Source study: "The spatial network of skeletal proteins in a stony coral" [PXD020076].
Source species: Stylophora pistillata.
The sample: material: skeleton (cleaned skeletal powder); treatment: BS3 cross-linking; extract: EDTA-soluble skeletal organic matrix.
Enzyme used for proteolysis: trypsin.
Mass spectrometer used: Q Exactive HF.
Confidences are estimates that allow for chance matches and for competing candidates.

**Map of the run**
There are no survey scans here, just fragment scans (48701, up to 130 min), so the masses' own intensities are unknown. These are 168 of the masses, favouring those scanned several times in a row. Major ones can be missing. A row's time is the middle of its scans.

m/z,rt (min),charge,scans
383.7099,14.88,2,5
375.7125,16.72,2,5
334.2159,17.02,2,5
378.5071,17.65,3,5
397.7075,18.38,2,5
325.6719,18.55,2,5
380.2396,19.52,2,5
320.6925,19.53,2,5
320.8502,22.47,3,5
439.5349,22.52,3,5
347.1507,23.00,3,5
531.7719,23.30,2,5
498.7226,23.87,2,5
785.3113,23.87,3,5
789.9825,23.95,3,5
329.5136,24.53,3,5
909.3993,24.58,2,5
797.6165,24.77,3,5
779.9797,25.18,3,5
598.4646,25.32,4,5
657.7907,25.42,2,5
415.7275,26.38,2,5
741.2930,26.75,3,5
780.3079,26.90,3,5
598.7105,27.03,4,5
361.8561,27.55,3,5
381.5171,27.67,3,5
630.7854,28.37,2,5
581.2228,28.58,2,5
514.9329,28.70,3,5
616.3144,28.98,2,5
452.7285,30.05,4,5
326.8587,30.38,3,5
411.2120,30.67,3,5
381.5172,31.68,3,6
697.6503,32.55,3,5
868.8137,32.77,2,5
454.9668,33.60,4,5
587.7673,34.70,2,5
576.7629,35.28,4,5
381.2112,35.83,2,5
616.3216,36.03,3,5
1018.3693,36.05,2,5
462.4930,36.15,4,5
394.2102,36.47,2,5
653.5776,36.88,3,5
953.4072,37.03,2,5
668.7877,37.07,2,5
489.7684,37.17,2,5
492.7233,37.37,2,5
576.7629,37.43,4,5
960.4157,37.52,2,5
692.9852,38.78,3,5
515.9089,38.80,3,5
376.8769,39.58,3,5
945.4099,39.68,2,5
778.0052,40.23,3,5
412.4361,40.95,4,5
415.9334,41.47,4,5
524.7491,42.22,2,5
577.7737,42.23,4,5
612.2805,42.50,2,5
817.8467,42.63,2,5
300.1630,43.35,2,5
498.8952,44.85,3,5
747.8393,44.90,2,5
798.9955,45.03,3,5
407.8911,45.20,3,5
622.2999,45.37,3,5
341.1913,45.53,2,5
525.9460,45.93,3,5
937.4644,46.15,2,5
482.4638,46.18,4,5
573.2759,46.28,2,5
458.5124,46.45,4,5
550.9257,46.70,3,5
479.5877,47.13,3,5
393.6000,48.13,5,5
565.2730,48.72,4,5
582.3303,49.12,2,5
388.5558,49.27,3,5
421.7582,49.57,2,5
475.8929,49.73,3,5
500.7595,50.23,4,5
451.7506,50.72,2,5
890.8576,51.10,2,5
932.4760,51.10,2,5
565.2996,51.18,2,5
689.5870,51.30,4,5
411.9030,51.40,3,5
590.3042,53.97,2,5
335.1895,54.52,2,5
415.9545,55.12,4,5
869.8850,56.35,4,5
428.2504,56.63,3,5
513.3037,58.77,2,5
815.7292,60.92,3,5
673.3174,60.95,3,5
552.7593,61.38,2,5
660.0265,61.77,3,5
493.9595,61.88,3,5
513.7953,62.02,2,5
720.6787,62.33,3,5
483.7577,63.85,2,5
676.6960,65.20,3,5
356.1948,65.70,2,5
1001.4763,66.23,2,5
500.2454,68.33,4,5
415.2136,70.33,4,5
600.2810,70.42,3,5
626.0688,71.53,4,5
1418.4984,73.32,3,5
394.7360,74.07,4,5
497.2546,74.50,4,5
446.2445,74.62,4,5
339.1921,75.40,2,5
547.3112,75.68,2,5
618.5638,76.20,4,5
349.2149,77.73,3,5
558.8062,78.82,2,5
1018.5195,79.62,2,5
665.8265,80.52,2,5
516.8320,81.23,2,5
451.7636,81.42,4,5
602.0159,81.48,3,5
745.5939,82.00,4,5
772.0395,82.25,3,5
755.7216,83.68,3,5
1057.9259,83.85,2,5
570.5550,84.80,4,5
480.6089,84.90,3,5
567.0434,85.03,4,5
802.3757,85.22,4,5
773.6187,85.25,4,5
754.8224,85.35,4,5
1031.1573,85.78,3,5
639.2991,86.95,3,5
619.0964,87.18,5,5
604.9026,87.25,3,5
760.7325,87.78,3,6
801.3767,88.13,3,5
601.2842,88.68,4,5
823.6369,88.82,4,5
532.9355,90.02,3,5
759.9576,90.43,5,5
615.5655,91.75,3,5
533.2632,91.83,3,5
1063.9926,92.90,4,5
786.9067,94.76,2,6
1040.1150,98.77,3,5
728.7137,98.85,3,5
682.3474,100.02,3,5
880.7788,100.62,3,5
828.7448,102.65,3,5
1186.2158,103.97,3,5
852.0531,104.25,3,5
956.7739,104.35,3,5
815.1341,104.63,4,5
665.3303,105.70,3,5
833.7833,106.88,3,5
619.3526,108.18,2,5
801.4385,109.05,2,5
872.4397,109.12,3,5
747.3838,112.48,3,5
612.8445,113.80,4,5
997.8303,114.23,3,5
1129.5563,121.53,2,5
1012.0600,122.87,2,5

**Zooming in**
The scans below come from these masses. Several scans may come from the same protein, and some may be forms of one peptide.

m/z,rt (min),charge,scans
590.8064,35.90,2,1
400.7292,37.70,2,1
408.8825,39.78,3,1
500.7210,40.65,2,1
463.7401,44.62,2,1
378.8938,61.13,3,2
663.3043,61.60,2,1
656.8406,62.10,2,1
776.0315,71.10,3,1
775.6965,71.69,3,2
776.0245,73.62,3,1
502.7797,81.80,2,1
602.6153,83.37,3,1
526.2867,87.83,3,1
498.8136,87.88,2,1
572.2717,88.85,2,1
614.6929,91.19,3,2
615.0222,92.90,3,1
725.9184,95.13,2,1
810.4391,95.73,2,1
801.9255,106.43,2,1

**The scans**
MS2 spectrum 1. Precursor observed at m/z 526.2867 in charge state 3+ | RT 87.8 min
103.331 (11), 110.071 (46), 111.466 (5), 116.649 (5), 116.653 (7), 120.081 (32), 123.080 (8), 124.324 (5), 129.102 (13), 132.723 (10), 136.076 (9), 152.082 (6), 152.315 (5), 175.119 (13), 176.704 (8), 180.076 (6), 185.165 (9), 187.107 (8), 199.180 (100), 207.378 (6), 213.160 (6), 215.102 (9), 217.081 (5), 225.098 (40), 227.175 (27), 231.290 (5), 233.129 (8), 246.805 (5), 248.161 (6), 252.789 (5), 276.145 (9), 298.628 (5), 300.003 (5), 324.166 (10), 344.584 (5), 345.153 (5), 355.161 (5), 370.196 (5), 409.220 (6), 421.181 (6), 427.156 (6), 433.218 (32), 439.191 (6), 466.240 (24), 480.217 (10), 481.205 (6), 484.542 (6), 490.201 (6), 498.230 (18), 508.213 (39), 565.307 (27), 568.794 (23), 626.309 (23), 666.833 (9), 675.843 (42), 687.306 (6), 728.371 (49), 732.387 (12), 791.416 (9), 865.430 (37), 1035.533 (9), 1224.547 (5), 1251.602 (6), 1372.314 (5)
Interpretation: LIVDTGLHYVGFSR
Conf.: 0.99
Source protein: Uncharacterized protein (AWC38_SpisGene3395, A0A2B4STM0)
Annotated peaks: 110.071: Imm-H | 120.081: Imm-F | 136.076: Imm-Y | 175.119: y1 | 185.165: internal IV-CO | 187.107: internal VD-CO | 199.180: a2 | 213.160: internal IV | 215.102: internal VD | 217.081: internal DT | 227.175: b2 | 409.220: y3 | 433.218: y7 2+ | 466.240: y4 | 565.307: y5 | 568.794: y10 2+ | 626.309: y11 2+ | 666.833: y12-H2O 2+ | 675.843: y12 2+ | 728.371: y6 | 732.387: y13 2+ | 865.430: y7 | 1035.533: y9 | 1251.602: y11

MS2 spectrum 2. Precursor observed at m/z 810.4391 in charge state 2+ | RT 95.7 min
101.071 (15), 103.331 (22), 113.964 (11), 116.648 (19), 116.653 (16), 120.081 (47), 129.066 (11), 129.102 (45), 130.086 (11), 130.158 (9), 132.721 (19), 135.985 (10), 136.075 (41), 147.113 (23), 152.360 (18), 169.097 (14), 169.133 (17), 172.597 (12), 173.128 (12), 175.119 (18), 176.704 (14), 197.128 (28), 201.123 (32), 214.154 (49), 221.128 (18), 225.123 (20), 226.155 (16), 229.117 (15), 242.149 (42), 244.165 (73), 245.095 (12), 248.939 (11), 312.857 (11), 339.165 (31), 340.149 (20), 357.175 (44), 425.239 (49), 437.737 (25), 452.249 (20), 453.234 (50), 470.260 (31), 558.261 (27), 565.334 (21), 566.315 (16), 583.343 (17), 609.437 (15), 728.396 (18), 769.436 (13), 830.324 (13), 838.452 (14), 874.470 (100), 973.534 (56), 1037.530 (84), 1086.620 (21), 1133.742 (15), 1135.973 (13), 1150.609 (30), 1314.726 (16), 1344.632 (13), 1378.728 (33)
Interpretation: QLDILYPM[Oxidation]VVDVAK
Conf.: 0.90
Source protein: Uncharacterized protein (AWC38_SpisGene3395, A0A2B4STM0)
Annotated peaks: 101.071: a1 | 129.102: y1-H2O | 130.086: y1-NH3 | 136.075: Imm-Y | 147.113: y1 | 201.123: y2-NH3 | 214.154: a2 | 225.123: b2-NH3 | 229.117: internal LD | 242.149: b2 | 245.095: internal PM[Oxidation] | 339.165: b3-H2O | 340.149: b3-NH3 | 357.175: b3 | 437.737: y8 2+ | 452.249: b4-H2O | 453.234: b4-NH3 | 470.260: b4 | 558.261: internal PM[Oxidation]VVD | 565.334: b5-H2O | 566.315: b5-NH3 | 583.343: b5 | 728.396: b6-H2O | 874.470: y8 | 973.534: y9-CH4SO | 1037.530: y9 | 1086.620: y10-CH4SO | 1150.609: y10 | 1314.726: y12-CH4SO | 1378.728: y12

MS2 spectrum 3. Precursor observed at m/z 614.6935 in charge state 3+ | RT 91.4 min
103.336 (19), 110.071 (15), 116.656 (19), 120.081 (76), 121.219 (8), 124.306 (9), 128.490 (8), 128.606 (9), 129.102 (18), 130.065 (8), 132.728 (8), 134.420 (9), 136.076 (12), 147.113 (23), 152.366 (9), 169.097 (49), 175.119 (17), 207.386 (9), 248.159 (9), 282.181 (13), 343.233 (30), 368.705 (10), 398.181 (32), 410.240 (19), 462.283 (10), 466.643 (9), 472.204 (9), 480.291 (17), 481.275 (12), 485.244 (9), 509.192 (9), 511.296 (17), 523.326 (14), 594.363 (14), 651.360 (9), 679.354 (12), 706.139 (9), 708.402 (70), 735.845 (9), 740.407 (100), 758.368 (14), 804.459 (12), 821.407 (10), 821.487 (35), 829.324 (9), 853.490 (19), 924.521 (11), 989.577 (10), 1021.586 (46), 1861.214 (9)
Interpretation: IPVNVANIPALPYHPVK
Conf.: 0.98
Source protein: Plexin domain-containing protein 2 (PLXDC2, A0A2B4SIE9)
Annotated peaks: 110.071: Imm-H | 129.102: y1-H2O | 136.076: Imm-Y | 147.113: y1 | 169.097: internal PA | 282.181: internal IPA | 343.233: y3 | 398.181: internal PYH | 410.240: internal PVNV | 462.283: y4-H2O | 480.291: y4 | 481.275: internal PVNVA | 511.296: y9 2+ | 523.326: b5 | 594.363: b6 | 679.354: internal PALPYH | 708.402: b7 | 740.407: y6 | 804.459: b8-NH3 | 821.487: b8 | 853.490: y7 | 924.521: y8 | 989.577: b10 | 1021.586: y9

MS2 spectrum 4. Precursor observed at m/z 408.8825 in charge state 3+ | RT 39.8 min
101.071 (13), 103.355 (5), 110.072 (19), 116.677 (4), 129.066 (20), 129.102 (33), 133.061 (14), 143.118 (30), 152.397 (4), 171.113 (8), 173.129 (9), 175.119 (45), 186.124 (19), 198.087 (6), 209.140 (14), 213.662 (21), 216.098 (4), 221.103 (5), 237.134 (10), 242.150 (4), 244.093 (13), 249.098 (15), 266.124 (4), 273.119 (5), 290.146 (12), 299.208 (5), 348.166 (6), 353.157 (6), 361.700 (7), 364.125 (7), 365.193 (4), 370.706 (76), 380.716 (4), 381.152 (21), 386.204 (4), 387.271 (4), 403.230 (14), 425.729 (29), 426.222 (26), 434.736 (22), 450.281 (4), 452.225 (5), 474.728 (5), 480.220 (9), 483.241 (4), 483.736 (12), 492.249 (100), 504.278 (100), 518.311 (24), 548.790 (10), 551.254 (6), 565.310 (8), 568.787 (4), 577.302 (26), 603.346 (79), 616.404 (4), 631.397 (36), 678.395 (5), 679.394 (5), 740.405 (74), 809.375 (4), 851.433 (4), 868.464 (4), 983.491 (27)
Interpretation: AGILQYVAN[Deamidated]M[Oxidation]K
Conf.: 0.35
Not ruled out: none of these (0.65)
Source protein: Uncharacterized protein (AWC38_SpisGene3395, A0A2B4STM0), if the peptide is right
Annotated peaks: 101.071: a2 | 129.066: b2 | 129.102: y1-H2O | 242.150: b3 | 290.146: y5 2+ | 480.220: y4 | 483.736: y8-NH3 2+ | 492.249: y8 2+ | 548.790: y9 2+ | 568.787: y10-NH3 2+ | 577.302: y10 2+ | 983.491: y8

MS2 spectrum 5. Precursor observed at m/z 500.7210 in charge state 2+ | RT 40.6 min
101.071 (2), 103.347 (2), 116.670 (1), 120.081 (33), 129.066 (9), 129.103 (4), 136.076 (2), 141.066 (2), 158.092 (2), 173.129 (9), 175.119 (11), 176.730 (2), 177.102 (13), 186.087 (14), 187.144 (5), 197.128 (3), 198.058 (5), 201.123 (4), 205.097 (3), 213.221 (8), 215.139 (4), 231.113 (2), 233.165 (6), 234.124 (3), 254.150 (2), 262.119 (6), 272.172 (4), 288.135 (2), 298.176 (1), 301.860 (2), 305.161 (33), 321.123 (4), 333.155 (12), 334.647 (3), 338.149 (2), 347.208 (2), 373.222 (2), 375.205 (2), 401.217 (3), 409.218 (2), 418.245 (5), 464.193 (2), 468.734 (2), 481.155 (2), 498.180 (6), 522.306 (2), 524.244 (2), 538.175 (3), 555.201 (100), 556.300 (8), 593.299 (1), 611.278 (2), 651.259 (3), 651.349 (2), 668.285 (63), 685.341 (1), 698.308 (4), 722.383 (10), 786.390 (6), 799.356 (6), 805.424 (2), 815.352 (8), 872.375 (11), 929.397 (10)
Interpretation: AGGFMAGM[Oxidation]SR
Conf.: 0.90
Not ruled out: AGGFM[Oxidation]AGMSR (0.10)
Localization is not certain.
Source protein: Putative aminopeptidase W07G4.4 (lap-2, A0A2B4RFL7)
Annotated peaks (best match): 101.071: a2 | 120.081: Imm-F | 129.066: b2 | 158.092: a3 | 175.119: y1 | 186.087: b3 | 262.119: internal GGF | 305.161: a4 | 333.155: b4 | 334.647: y6 2+ | 464.193: b5 | 651.259: y6-NH3 | 668.285: y6 | 815.352: y7 | 872.375: y8 | 929.397: y9

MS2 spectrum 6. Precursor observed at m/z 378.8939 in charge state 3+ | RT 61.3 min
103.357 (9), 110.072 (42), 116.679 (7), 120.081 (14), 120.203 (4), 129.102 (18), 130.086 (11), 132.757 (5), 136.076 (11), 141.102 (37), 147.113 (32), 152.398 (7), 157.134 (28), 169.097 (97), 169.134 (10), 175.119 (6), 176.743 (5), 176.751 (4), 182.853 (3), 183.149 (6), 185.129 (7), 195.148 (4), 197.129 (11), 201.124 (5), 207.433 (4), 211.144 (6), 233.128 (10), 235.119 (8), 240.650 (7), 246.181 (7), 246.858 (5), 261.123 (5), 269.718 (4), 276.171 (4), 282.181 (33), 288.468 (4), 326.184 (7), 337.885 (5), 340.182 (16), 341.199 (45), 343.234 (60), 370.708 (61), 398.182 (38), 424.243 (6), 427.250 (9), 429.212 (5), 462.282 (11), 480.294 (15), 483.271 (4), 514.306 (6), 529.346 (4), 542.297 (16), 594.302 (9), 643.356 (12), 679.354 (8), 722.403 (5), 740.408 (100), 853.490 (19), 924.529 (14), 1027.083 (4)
Compared with scan 3, this peptide measures about 707.40 Da lighter. Recurring here: scan 3's y1, y3, y4, y6, y7 and y8. Moved by the same mass: that scan's b10 to 282.181 (b3 here).
Interpretation: IPALPYHPVK
Conf.: 0.99
Source protein: Plexin domain-containing protein 2 (PLXDC2, A0A2B4SIE9)
Annotated peaks: 110.072: Imm-H | 129.102: y1-H2O | 130.086: y1-NH3 | 136.076: Imm-Y | 141.102: internal PA-CO | 147.113: y1 | 157.134: internal AL-CO | 169.097: internal PA | 169.134: internal PV-CO | 183.149: a2 | 185.129: internal AL | 197.129: internal PV | 211.144: b2 | 233.128: internal PY-CO | 235.119: internal HP | 240.650: y4 2+ | 246.181: y2 | 261.123: internal PY | 282.181: b3 | 341.199: y9 3+ | 343.234: y3 | 370.708: y6 2+ | 398.182: internal PYH | 427.250: y7 2+ | 462.282: y4-H2O | 480.294: y4 | 542.297: internal PALPY | 594.302: internal PYHPV | 643.356: y5 | 679.354: internal PALPYH | 740.408: y6 | 853.490: y7 | 924.529: y8

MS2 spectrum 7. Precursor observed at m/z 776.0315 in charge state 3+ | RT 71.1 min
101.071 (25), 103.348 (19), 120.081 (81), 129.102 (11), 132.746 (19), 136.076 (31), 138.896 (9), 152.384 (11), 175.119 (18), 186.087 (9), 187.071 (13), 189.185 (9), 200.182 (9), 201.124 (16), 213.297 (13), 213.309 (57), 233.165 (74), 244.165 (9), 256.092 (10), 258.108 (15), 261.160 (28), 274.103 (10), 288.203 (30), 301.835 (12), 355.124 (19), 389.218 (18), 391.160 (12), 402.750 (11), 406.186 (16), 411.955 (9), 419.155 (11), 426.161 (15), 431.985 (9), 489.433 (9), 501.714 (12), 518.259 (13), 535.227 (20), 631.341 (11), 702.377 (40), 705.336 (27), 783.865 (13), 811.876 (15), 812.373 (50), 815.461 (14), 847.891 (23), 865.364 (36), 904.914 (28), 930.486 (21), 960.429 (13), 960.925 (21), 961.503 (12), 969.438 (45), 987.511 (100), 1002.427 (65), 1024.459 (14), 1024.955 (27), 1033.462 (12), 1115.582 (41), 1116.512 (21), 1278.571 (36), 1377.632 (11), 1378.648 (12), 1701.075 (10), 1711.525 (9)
Interpretation: FLQENAGSTVYLHC[Carbamidomethyl]AVEAC[Carbamidomethyl]R at M+1
Conf.: 0.90
Not ruled out: FLQEN[Deamidated]AGSTVYLHC[Carbamidomethyl]AVEAC[Carbamidomethyl]R (0.10)
The extra dalton could be deamidation or an isotope peak.
Source protein: CUB and zona pellucida-like domain-containing protein 1 (CUZD1, A0A2B4REH0)
Annotated peaks (best match): 101.071: Imm-Q | 120.081: Imm-F | 136.076: Imm-Y | 175.119: y1 | 233.165: a2 | 261.160: b2 | 389.218: b3 | 406.186: y3 | 501.714: y8 2+ | 518.259: b4 | 535.227: y4 | 705.336: y6 | 811.876: y14 2+ | 812.373: y14 2+ M+1 | 865.364: y7 | 960.429: y17-NH3 2+ | 960.925: y17-NH3 2+ M+1 | 1002.427: y8 | 1024.459: y18-NH3 2+ | 1024.955: y18-NH3 2+ M+1 | 1278.571: y10 | 1377.632: y11

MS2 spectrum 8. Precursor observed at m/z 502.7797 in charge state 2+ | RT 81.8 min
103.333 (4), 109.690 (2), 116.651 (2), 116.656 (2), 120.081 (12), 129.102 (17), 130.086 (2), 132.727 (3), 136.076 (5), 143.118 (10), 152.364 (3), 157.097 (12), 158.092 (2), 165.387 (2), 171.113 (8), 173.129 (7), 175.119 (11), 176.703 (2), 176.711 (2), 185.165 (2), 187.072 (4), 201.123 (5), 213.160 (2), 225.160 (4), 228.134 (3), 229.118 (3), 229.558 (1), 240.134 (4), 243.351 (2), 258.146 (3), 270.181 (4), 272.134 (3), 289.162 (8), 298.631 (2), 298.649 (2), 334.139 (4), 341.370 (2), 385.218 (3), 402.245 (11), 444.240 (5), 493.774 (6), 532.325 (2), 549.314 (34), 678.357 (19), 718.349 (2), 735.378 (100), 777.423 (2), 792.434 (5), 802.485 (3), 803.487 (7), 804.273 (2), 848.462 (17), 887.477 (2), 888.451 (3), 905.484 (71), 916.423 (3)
Interpretation: VGLGEFLNR
Conf.: 0.99
Source protein: Uncharacterized protein (AWC38_SpisGene3395, A0A2B4STM0)
Annotated peaks: 120.081: Imm-F | 129.102: a2 | 143.118: internal GL-CO | 157.097: b2 | 158.092: y1-NH3 | 171.113: internal GL | 175.119: y1 | 187.072: internal GE | 228.134: internal LN | 270.181: b3 | 272.134: y2-NH3 | 289.162: y2 | 334.139: internal GEF | 385.218: y3-NH3 | 402.245: y3 | 444.240: y8-H2O 2+ | 493.774: precursor-H2O 2+ | 549.314: y4 | 678.357: y5 | 718.349: y6-NH3 | 735.378: y6 | 848.462: y7 | 887.477: y8-H2O | 888.451: y8-NH3 | 905.484: y8

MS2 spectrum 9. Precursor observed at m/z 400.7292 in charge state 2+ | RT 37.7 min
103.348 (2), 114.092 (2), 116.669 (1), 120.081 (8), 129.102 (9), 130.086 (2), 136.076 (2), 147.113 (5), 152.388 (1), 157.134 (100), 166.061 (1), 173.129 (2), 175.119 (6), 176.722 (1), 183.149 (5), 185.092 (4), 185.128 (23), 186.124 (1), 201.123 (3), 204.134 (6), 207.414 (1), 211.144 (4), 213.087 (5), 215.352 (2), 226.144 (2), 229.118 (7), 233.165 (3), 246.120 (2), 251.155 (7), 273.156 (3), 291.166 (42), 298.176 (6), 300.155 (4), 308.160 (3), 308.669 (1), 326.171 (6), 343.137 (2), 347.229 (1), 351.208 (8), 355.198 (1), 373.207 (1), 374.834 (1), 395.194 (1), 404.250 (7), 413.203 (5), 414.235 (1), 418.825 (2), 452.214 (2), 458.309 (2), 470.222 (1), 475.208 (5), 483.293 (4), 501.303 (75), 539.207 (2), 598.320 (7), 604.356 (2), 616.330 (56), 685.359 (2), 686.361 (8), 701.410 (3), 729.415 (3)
Interpretation: AIDPISGK
Conf.: 0.70
Not ruled out: AIDIPSGK (0.05); none of these (0.25)
The peaks leave doubt about the order of one residue pair.
Annotated peaks (best match): 129.102: y1-H2O | 130.086: y1-NH3 | 147.113: y1 | 157.134: a2 | 173.129: internal IS-CO | 183.149: internal PI-CO | 185.092: internal DP-CO | 185.128: b2 | 186.124: y2-H2O | 201.123: internal IS | 204.134: y2 | 211.144: internal PI | 213.087: internal DP | 229.118: internal ID | 251.155: y5 2+ | 273.156: y3-H2O | 291.166: y3 | 298.176: internal PIS | 300.155: b3 | 308.669: y6 2+ | 326.171: internal IDP | 355.198: internal PISG | 404.250: y4 | 413.203: internal DPIS | 483.293: y5-H2O | 501.303: y5 | 598.320: y6-H2O | 616.330: y6 | 729.415: y7

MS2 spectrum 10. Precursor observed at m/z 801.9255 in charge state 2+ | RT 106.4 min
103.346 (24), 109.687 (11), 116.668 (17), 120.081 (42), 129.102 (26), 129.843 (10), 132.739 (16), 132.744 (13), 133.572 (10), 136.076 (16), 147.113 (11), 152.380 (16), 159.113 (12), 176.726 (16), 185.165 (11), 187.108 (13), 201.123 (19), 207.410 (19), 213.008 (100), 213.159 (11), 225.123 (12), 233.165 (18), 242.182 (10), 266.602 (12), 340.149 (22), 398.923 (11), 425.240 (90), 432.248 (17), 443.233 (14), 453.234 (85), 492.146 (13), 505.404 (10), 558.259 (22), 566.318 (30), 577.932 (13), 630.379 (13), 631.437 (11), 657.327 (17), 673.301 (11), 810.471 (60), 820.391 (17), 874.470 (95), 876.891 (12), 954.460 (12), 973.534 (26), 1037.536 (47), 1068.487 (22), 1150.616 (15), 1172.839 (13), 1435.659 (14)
Against scan 2, this peptide measures about 17.03 Da lighter. The peaks in common include that scan's y1, y8, y9 and y10. Shifted by that mass: that scan's b2 to 225.123, b3 to 340.149, b4 to 453.234, b5 to 566.318.
Interpretation: [Gln->pyro-Glu]-QLDILYPM[Oxidation]VVDVAK
Conf.: 0.99
Source protein: Uncharacterized protein (AWC38_SpisGene3395, A0A2B4STM0)
Annotated peaks: 129.102: y1-H2O | 136.076: Imm-Y | 147.113: y1 | 201.123: y2-NH3 | 225.123: b2 | 340.149: b3 | 425.240: a4 | 432.248: y4 | 443.233: internal PM[Oxidation]VV | 453.234: b4 | 558.259: internal PM[Oxidation]VVD | 566.318: b5 | 630.379: y6 | 657.327: internal PM[Oxidation]VVDV | 810.471: y8-CH4SO | 874.470: y8 | 973.534: y9-CH4SO | 1037.536: y9 | 1150.616: y10

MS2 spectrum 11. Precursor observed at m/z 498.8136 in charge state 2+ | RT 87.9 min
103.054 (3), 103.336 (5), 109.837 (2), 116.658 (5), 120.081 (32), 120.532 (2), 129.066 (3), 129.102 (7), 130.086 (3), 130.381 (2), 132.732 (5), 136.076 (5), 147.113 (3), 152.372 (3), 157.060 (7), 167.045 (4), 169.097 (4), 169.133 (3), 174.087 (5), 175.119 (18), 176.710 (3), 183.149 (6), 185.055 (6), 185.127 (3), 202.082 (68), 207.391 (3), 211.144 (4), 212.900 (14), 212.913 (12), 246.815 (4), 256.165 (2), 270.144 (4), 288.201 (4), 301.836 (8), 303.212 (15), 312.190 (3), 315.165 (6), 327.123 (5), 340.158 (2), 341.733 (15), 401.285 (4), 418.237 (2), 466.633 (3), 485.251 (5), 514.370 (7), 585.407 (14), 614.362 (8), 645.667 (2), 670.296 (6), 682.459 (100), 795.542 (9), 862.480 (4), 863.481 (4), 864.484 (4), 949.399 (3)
Interpretation: SNLPALLIR
Conf.: 0.99
Source protein: Testican-2 (Spock2, A0A2B4RWG8)
Annotated peaks: 169.097: internal PA | 174.087: a2 | 175.119: y1 | 183.149: internal LP-CO | 185.055: b2-NH3 | 185.127: internal AL | 202.082: b2 | 211.144: internal LP | 288.201: y2 | 315.165: b3 | 341.733: y6 2+ | 401.285: y3 | 514.370: y4 | 585.407: y5 | 682.459: y6 | 795.542: y7

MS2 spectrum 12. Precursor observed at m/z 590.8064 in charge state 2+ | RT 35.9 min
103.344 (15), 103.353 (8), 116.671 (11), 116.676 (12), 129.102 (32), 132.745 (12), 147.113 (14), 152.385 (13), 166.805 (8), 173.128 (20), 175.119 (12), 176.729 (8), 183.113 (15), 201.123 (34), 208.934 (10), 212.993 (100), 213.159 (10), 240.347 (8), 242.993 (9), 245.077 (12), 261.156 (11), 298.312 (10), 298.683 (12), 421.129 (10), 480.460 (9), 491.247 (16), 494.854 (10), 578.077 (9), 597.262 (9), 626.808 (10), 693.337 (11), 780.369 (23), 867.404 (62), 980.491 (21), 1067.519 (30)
Interpretation: ISISSTTTEGGK
Conf.: 0.99
Source protein: Tyrosine-protein phosphatase Lar (Lar, A0A2B4RDR8)
Annotated peaks: 129.102: y1-H2O | 147.113: y1 | 173.128: a2 | 183.113: b2-H2O | 201.123: b2 | 261.156: y3 | 491.247: y5 | 693.337: y7 | 780.369: y8 | 867.404: y9 | 980.491: y10 | 1067.519: y11

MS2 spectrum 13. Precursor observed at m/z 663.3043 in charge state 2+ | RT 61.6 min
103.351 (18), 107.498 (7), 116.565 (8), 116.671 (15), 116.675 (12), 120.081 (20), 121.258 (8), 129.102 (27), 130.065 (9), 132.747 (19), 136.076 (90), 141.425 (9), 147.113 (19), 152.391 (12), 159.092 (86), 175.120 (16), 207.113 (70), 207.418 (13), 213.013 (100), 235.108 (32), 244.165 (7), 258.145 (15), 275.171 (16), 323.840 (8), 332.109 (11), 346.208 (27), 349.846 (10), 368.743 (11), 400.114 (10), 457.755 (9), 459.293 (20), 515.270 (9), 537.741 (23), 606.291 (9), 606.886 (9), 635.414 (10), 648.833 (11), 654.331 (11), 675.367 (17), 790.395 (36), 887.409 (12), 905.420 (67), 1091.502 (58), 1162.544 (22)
Interpretation: YAWDDTDLAQK
Conf.: 0.99
Source protein: Uncharacterized protein (AWC38_SpisGene3395, A0A2B4STM0)
Annotated peaks: 129.102: y1-H2O | 136.076: Imm-Y | 147.113: y1 | 159.092: Imm-W | 207.113: a2 | 235.108: b2 | 258.145: y2-NH3 | 275.171: y2 | 332.109: internal DDT | 346.208: y3 | 459.293: y4 | 537.741: y9-NH3 2+ | 675.367: y6 | 790.395: y7 | 887.409: y8-H2O | 905.420: y8 | 1091.502: y9 | 1162.544: y10

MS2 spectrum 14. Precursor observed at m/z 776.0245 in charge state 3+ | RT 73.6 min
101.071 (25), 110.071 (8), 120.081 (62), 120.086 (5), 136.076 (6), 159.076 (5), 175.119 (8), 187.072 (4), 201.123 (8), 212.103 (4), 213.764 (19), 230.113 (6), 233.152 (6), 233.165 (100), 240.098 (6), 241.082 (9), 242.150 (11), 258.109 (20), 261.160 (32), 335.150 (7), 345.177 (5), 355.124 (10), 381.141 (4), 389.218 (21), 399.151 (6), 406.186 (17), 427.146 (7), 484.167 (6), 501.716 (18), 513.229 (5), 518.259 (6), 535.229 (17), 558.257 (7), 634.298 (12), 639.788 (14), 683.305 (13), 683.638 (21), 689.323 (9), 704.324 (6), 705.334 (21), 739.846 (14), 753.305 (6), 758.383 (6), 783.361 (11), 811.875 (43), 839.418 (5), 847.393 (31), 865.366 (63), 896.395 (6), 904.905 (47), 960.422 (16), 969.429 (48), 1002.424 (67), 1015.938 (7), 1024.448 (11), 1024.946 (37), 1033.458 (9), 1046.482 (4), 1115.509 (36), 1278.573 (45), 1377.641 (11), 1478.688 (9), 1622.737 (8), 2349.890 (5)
Interpretation: FLQEN[Deamidated]AGSTVYLHC[Carbamidomethyl]AVEAC[Carbamidomethyl]R
Conf.: 0.99
Source protein: CUB and zona pellucida-like domain-containing protein 1 (CUZD1, A0A2B4REH0)
Annotated peaks: 101.071: Imm-Q | 110.071: Imm-H | 120.081: Imm-F | 136.076: Imm-Y | 159.076: internal N[Deamidated]A-CO | 175.119: y1 | 187.072: internal N[Deamidated]A | 201.123: internal TV | 230.113: internal QE-CO | 233.165: a2 | 240.098: internal QE-H2O | 242.150: internal LQ | 258.109: internal QE | 261.160: b2 | 335.150: y2 | 345.177: internal GSTV | 389.218: b3 | 406.186: y3 | 501.716: y8 2+ | 518.259: b4 | 535.229: y4 | 558.257: y9 2+ | 634.298: y5 | 639.788: y10 2+ | 689.323: y11 2+ | 704.324: b6 | 705.334: y6 | 739.846: y12 2+ | 783.361: y13 2+ | 811.875: y14 2+ | 847.393: y15 2+ | 865.366: y7 | 896.395: y16-NH3 2+ | 904.905: y16 2+ | 960.422: y17-H2O 2+ | 969.429: y17 2+ | 1002.424: y8 | 1024.448: y18-H2O 2+ | 1024.946: y18-NH3 2+ | 1033.458: y18 2+ | 1115.509: y9 | 1278.573: y10 | 1377.641: y11 | 1478.688: y12 | 1622.737: y14

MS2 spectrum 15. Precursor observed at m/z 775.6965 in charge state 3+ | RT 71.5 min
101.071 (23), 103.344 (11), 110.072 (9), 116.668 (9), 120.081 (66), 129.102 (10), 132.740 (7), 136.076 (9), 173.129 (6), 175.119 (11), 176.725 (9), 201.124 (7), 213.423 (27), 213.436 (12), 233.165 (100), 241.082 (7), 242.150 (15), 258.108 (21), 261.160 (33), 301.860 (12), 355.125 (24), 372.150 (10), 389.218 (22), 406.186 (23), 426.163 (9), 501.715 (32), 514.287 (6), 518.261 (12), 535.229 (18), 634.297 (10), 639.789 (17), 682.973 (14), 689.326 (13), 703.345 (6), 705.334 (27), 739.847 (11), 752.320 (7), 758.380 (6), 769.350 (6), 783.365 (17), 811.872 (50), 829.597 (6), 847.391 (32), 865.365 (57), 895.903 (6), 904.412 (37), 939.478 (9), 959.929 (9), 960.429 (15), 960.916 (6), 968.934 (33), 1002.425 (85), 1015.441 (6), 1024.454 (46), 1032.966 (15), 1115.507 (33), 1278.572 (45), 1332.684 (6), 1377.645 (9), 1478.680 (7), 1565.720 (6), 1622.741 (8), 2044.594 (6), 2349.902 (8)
Relative to scan 14, this peptide measures about 0.98 Da lighter. Recurring here: scan 14's y10 2+, y11, y11 2+, y12, y12 2+, y13 2+, y14 and y14 2+. Shifted by that mass, divided by the ion's charge: that scan's b6 to 703.345, y16 2+ to 904.412, y17 2+ to 968.934, y18 2+ to 1032.966.
Interpretation: FLQENAGSTVYLHC[Carbamidomethyl]AVEAC[Carbamidomethyl]R
Conf.: 0.99
Source protein: CUB and zona pellucida-like domain-containing protein 1 (CUZD1, A0A2B4REH0)
Annotated peaks: 101.071: Imm-Q | 110.072: Imm-H | 120.081: Imm-F | 136.076: Imm-Y | 173.129: internal TV-CO | 175.119: y1 | 201.124: internal TV | 233.165: a2 | 242.150: internal LQ | 258.108: internal QE | 261.160: b2 | 372.150: internal QEN | 389.218: b3 | 406.186: y3 | 501.715: y8 2+ | 518.261: b4 | 535.229: y4 | 634.297: y5 | 639.789: y10 2+ | 689.326: y11 2+ | 703.345: b6 | 705.334: y6 | 739.847: y12 2+ | 783.365: y13 2+ | 811.872: y14 2+ | 847.391: b8 | 865.365: y7 | 895.903: y16-NH3 2+ | 904.412: y16 2+ | 959.929: y17-H2O 2+ | 960.429: y17-NH3 2+ | 968.934: y17 2+ | 1002.425: y8 | 1024.454: y18-NH3 2+ | 1032.966: y18 2+ | 1115.507: y9 | 1278.572: y10 | 1377.645: y11 | 1478.680: y12 | 1565.720: y13 | 1622.741: y14

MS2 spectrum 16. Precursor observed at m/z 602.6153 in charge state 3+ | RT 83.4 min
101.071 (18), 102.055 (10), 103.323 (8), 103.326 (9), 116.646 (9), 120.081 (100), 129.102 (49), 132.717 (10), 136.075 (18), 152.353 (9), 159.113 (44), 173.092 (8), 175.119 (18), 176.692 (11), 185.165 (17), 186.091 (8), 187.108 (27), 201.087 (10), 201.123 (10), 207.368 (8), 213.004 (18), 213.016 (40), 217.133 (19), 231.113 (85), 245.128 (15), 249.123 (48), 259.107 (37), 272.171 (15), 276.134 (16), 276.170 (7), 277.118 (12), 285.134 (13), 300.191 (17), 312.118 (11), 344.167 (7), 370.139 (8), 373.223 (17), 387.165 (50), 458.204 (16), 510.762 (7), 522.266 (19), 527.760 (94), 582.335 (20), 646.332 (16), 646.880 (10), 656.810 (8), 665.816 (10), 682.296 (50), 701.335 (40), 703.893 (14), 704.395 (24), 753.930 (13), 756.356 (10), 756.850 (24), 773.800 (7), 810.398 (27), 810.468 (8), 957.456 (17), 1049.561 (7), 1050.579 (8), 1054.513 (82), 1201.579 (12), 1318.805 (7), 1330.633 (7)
Interpretation: EFQAEFPFKC[Carbamidomethyl]SYPR
Conf.: 0.99
Source protein: CUB and zona pellucida-like domain-containing protein 1 (CUZD1, A0A2B4REH0)
Annotated peaks: 101.071: Imm-Q | 102.055: a1 | 120.081: Imm-F | 136.075: Imm-Y | 173.092: internal AE-CO | 175.119: y1 | 201.087: internal AE | 217.133: internal FP-CO | 245.128: internal FP | 249.123: a2 | 259.107: b2-H2O | 272.171: y2 | 276.134: internal FQ | 276.170: internal FK | 277.118: b2 | 373.223: internal PFK | 387.165: b3-H2O | 458.204: b4-H2O | 522.266: y4 | 527.760: y8 2+ | 656.810: y10-H2O 2+ | 665.816: y10 2+ | 682.296: y5 | 701.335: y11 2+ | 756.356: y12-H2O 2+ | 756.850: y12-NH3 2+ | 810.398: y6 | 957.456: y7 | 1054.513: y8 | 1201.579: y9 | 1330.633: y10

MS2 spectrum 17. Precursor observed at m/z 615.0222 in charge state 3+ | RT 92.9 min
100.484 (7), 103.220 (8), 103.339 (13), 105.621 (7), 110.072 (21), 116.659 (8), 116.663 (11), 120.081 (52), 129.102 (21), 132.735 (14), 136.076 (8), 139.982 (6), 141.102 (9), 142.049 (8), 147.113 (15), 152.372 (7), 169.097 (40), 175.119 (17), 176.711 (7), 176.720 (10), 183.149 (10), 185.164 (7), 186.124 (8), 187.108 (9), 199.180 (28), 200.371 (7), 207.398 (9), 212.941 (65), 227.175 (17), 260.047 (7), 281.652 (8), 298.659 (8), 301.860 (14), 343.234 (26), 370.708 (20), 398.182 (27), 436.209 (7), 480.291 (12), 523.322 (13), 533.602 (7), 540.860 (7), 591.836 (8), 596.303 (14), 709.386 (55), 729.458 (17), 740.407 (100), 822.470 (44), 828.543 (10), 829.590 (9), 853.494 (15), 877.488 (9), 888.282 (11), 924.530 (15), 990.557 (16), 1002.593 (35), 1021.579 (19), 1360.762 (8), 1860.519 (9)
Relative to scan 3, the neutral mass is about 0.99 Da heavier. The peaks in common include that scan's b5, y1, y3, y4, y6, y7, y8 and y9. Moved by the same mass: that scan's b7 to 709.386, b8 to 822.470, b10 to 990.557.
Interpretation: IPVNVAN[Deamidated]IPALPYHPVK
Conf.: 0.90
Source protein: Plexin domain-containing protein 2 (PLXDC2, A0A2B4SIE9)
Annotated peaks: 110.072: Imm-H | 129.102: y1-H2O | 136.076: Imm-Y | 147.113: y1 | 183.149: a2 | 343.234: y3 | 370.708: y6 2+ | 398.182: internal PYH | 480.291: y4 | 523.322: b5 | 596.303: internal PVNVAN[Deamidated] | 709.386: b7 | 740.407: y6 | 822.470: b8 | 853.494: y7 | 924.530: y8 | 990.557: b10 | 1021.579: y9

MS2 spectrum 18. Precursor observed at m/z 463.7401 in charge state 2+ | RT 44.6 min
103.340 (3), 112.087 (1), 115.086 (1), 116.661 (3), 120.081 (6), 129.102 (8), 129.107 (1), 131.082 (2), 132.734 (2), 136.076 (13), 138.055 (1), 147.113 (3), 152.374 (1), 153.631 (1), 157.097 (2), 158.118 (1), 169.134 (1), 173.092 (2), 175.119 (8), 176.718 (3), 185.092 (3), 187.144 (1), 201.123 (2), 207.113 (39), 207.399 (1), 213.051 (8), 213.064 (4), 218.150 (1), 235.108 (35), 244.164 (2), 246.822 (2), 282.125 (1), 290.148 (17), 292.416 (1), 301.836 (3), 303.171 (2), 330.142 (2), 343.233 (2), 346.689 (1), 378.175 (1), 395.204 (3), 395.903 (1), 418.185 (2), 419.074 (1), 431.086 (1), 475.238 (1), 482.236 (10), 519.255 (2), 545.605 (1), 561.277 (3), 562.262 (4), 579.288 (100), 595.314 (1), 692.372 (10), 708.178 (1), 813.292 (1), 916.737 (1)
Interpretation: AYIPSYGR
Conf.: 0.99
Source protein: Tyrosine-protein phosphatase Lar (Lar, A0A2B4RDR8)
Annotated peaks: 112.087: Imm-R-NH3 | 136.076: Imm-Y | 157.097: internal PS-CO | 175.119: y1 | 185.092: internal PS | 207.113: a2 | 235.108: b2 | 290.148: y5 2+ | 346.689: y6 2+ | 378.175: y3-NH3 | 395.204: y3 | 482.236: y4 | 561.277: y5-H2O | 562.262: y5-NH3 | 579.288: y5 | 692.372: y6

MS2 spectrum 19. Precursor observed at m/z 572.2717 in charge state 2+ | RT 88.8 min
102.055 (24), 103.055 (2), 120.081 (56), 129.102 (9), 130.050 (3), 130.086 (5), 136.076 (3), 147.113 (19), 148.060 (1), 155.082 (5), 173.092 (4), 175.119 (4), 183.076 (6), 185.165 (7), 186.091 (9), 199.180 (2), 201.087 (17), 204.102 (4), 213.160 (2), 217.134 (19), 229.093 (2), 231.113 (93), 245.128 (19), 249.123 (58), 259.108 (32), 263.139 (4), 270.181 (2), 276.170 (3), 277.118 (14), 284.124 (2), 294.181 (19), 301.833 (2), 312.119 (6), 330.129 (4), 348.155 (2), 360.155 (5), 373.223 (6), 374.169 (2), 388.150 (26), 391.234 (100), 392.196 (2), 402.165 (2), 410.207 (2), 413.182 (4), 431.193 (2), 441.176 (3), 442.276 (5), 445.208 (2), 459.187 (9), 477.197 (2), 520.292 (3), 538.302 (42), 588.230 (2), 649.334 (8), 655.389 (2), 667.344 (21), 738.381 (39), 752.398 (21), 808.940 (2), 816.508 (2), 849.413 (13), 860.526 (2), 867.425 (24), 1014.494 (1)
Interpretation: EFQ[Deamidated]AEFPFK
Conf.: 0.99
Source protein: CUB and zona pellucida-like domain-containing protein 1 (CUZD1, A0A2B4REH0)
Annotated peaks: 102.055: a1 | 120.081: Imm-F | 129.102: y1-H2O | 130.086: y1-NH3 | 147.113: y1 | 173.092: internal Q[Deamidated]A-CO | 201.087: internal Q[Deamidated]A | 217.134: internal FP-CO | 245.128: internal FP | 249.123: a2 | 259.108: b2-H2O | 276.170: y2-H2O | 277.118: b2 | 294.181: y2 | 312.119: internal Q[Deamidated]AE-H2O | 330.129: internal Q[Deamidated]AE | 348.155: internal FQ[Deamidated]A | 373.223: y3-H2O | 374.169: internal EFP | 388.150: b3-H2O | 391.234: y3 | 392.196: internal FPF | 445.208: internal AEFP | 459.187: b4-H2O | 477.197: b4 | 520.292: y4-H2O | 538.302: y4 | 588.230: b5-H2O | 649.334: y5-H2O | 667.344: y5 | 738.381: y6 | 849.413: y7-H2O | 867.425: y7 | 1014.494: y8

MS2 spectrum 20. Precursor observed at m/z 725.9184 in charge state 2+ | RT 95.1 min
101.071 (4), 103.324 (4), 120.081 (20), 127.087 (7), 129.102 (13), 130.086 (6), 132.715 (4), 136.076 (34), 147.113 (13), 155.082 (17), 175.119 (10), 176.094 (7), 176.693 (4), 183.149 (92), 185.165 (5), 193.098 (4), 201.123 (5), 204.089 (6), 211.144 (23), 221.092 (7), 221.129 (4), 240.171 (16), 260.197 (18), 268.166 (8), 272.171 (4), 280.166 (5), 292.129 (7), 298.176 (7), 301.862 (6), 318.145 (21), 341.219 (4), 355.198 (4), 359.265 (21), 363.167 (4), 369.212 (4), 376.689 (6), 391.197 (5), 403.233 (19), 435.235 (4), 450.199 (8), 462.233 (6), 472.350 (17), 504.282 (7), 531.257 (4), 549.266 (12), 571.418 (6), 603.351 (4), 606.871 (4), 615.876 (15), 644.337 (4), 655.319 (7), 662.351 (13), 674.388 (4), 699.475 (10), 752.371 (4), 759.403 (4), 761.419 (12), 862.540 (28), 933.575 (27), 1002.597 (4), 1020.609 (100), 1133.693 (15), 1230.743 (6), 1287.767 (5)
Interpretation: YGPISAYQVIVLK
Conf.: 0.99
Source protein: Tyrosine-protein phosphatase Lar (Lar, A0A2B4RDR8)
Annotated peaks: 101.071: Imm-Q | 127.087: internal GP-CO | 129.102: y1-H2O | 130.086: y1-NH3 | 136.076: Imm-Y | 147.113: y1 | 155.082: internal GP | 183.149: internal PI-CO | 193.098: a2 | 201.123: internal IS | 211.144: internal PI | 221.092: b2 | 260.197: y2 | 268.166: internal GPI | 280.166: internal PIS-H2O | 292.129: internal YQ | 298.176: internal PIS | 318.145: b3 | 341.219: internal QVI | 355.198: internal GPIS | 359.265: y3 | 363.167: internal AYQ | 369.212: internal PISA | 391.197: internal YQV | 450.199: internal SAYQ | 462.233: internal AYQV | 472.350: y4 | 504.282: internal YQVI | 571.418: y5 | 606.871: y11-H2O 2+ | 615.876: y11 2+ | 699.475: y6 | 862.540: y7 | 933.575: y8 | 1002.597: y9-H2O | 1020.609: y9 | 1133.693: y10 | 1230.743: y11 | 1287.767: y12

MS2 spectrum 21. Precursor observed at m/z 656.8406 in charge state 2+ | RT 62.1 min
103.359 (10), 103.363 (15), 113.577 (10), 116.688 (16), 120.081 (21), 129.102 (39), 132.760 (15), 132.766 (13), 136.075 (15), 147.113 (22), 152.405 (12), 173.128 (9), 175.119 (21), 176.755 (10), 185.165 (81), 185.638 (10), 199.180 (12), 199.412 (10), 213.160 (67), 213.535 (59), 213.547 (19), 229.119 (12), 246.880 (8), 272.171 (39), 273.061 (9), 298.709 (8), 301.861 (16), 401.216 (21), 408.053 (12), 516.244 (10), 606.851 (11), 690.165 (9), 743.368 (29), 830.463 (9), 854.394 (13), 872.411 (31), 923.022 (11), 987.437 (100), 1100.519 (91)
Interpretation: VLIDENLDEPR
Conf.: 0.99
Source protein: Low-density lipoprotein receptor-related protein 6 (LRP6, A0A2B4SW87)
Annotated peaks: 175.119: y1 | 185.165: a2 | 213.160: b2 | 229.119: internal ID | 272.171: y2 | 401.216: y3 | 516.244: y4 | 743.368: y6 | 854.394: y7-H2O | 872.411: y7 | 987.437: y8 | 1100.519: y9

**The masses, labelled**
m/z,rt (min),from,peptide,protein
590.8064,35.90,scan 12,ISISSTTTEGGK,Lar
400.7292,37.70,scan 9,AIDPISGK (uncertain),-
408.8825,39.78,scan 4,AGILQYVAN[Deamidated]M[Oxidation]K (only a guess),"Uncharacterized protein (A0A2B4STM0), if the peptide is right"
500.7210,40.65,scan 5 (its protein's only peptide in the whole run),AGGFMAGM[Oxidation]SR (site uncertain),lap-2 (rests on one peptide)
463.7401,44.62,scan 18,AYIPSYGR,Lar
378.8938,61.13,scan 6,IPALPYHPVK,PLXDC2
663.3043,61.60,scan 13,YAWDDTDLAQK,Uncharacterized protein (A0A2B4STM0)
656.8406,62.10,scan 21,VLIDENLDEPR,LRP6
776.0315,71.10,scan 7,FLQENAGSTVYLHC[Carbamidomethyl]AVEAC[Carbamidomethyl]R at M+1,CUZD1
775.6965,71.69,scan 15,FLQENAGSTVYLHC[Carbamidomethyl]AVEAC[Carbamidomethyl]R,CUZD1
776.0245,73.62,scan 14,FLQEN[Deamidated]AGSTVYLHC[Carbamidomethyl]AVEAC[Carbamidomethyl]R,CUZD1
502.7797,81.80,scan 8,VGLGEFLNR,Uncharacterized protein (A0A2B4STM0)
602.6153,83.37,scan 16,EFQAEFPFKC[Carbamidomethyl]SYPR,CUZD1
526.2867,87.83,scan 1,LIVDTGLHYVGFSR,Uncharacterized protein (A0A2B4STM0)
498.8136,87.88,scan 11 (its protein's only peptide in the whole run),SNLPALLIR,Spock2 (rests on one peptide)
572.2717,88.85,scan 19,EFQ[Deamidated]AEFPFK,CUZD1
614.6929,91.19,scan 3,IPVNVANIPALPYHPVK,PLXDC2
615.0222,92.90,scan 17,IPVNVAN[Deamidated]IPALPYHPVK,PLXDC2
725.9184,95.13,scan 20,YGPISAYQVIVLK,Lar
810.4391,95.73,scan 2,QLDILYPM[Oxidation]VVDVAK,Uncharacterized protein (A0A2B4STM0)
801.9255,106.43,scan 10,[Gln->pyro-Glu]-QLDILYPM[Oxidation]VVDVAK,Uncharacterized protein (A0A2B4STM0)

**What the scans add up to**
- Scans 1, 2, 8, 10 and 13: 4 peptides of Uncharacterized protein (AWC38_SpisGene3395, A0A2B4STM0). These scans cover residues 77-85, 407-420, 559-572 and 582-592 of its 700 residues. Scan 4 may belong here too.
- Scans 3, 6 and 17: 2 peptides of Plexin domain-containing protein 2 (PLXDC2, A0A2B4SIE9). These scans cover residues 187-203 of its 367 residues.
- Scans 7, 14, 15, 16 and 19: 3 peptides of CUB and zona pellucida-like domain-containing protein 1 (CUZD1, A0A2B4REH0). These scans cover residues 125-138 and 259-278 of its 385 residues.
- Scans 12, 18 and 20: 3 peptides of Tyrosine-protein phosphatase Lar (Lar, A0A2B4RDR8). These scans cover residues 90-97, 943-955 and 1049-1060 of its 1292 residues.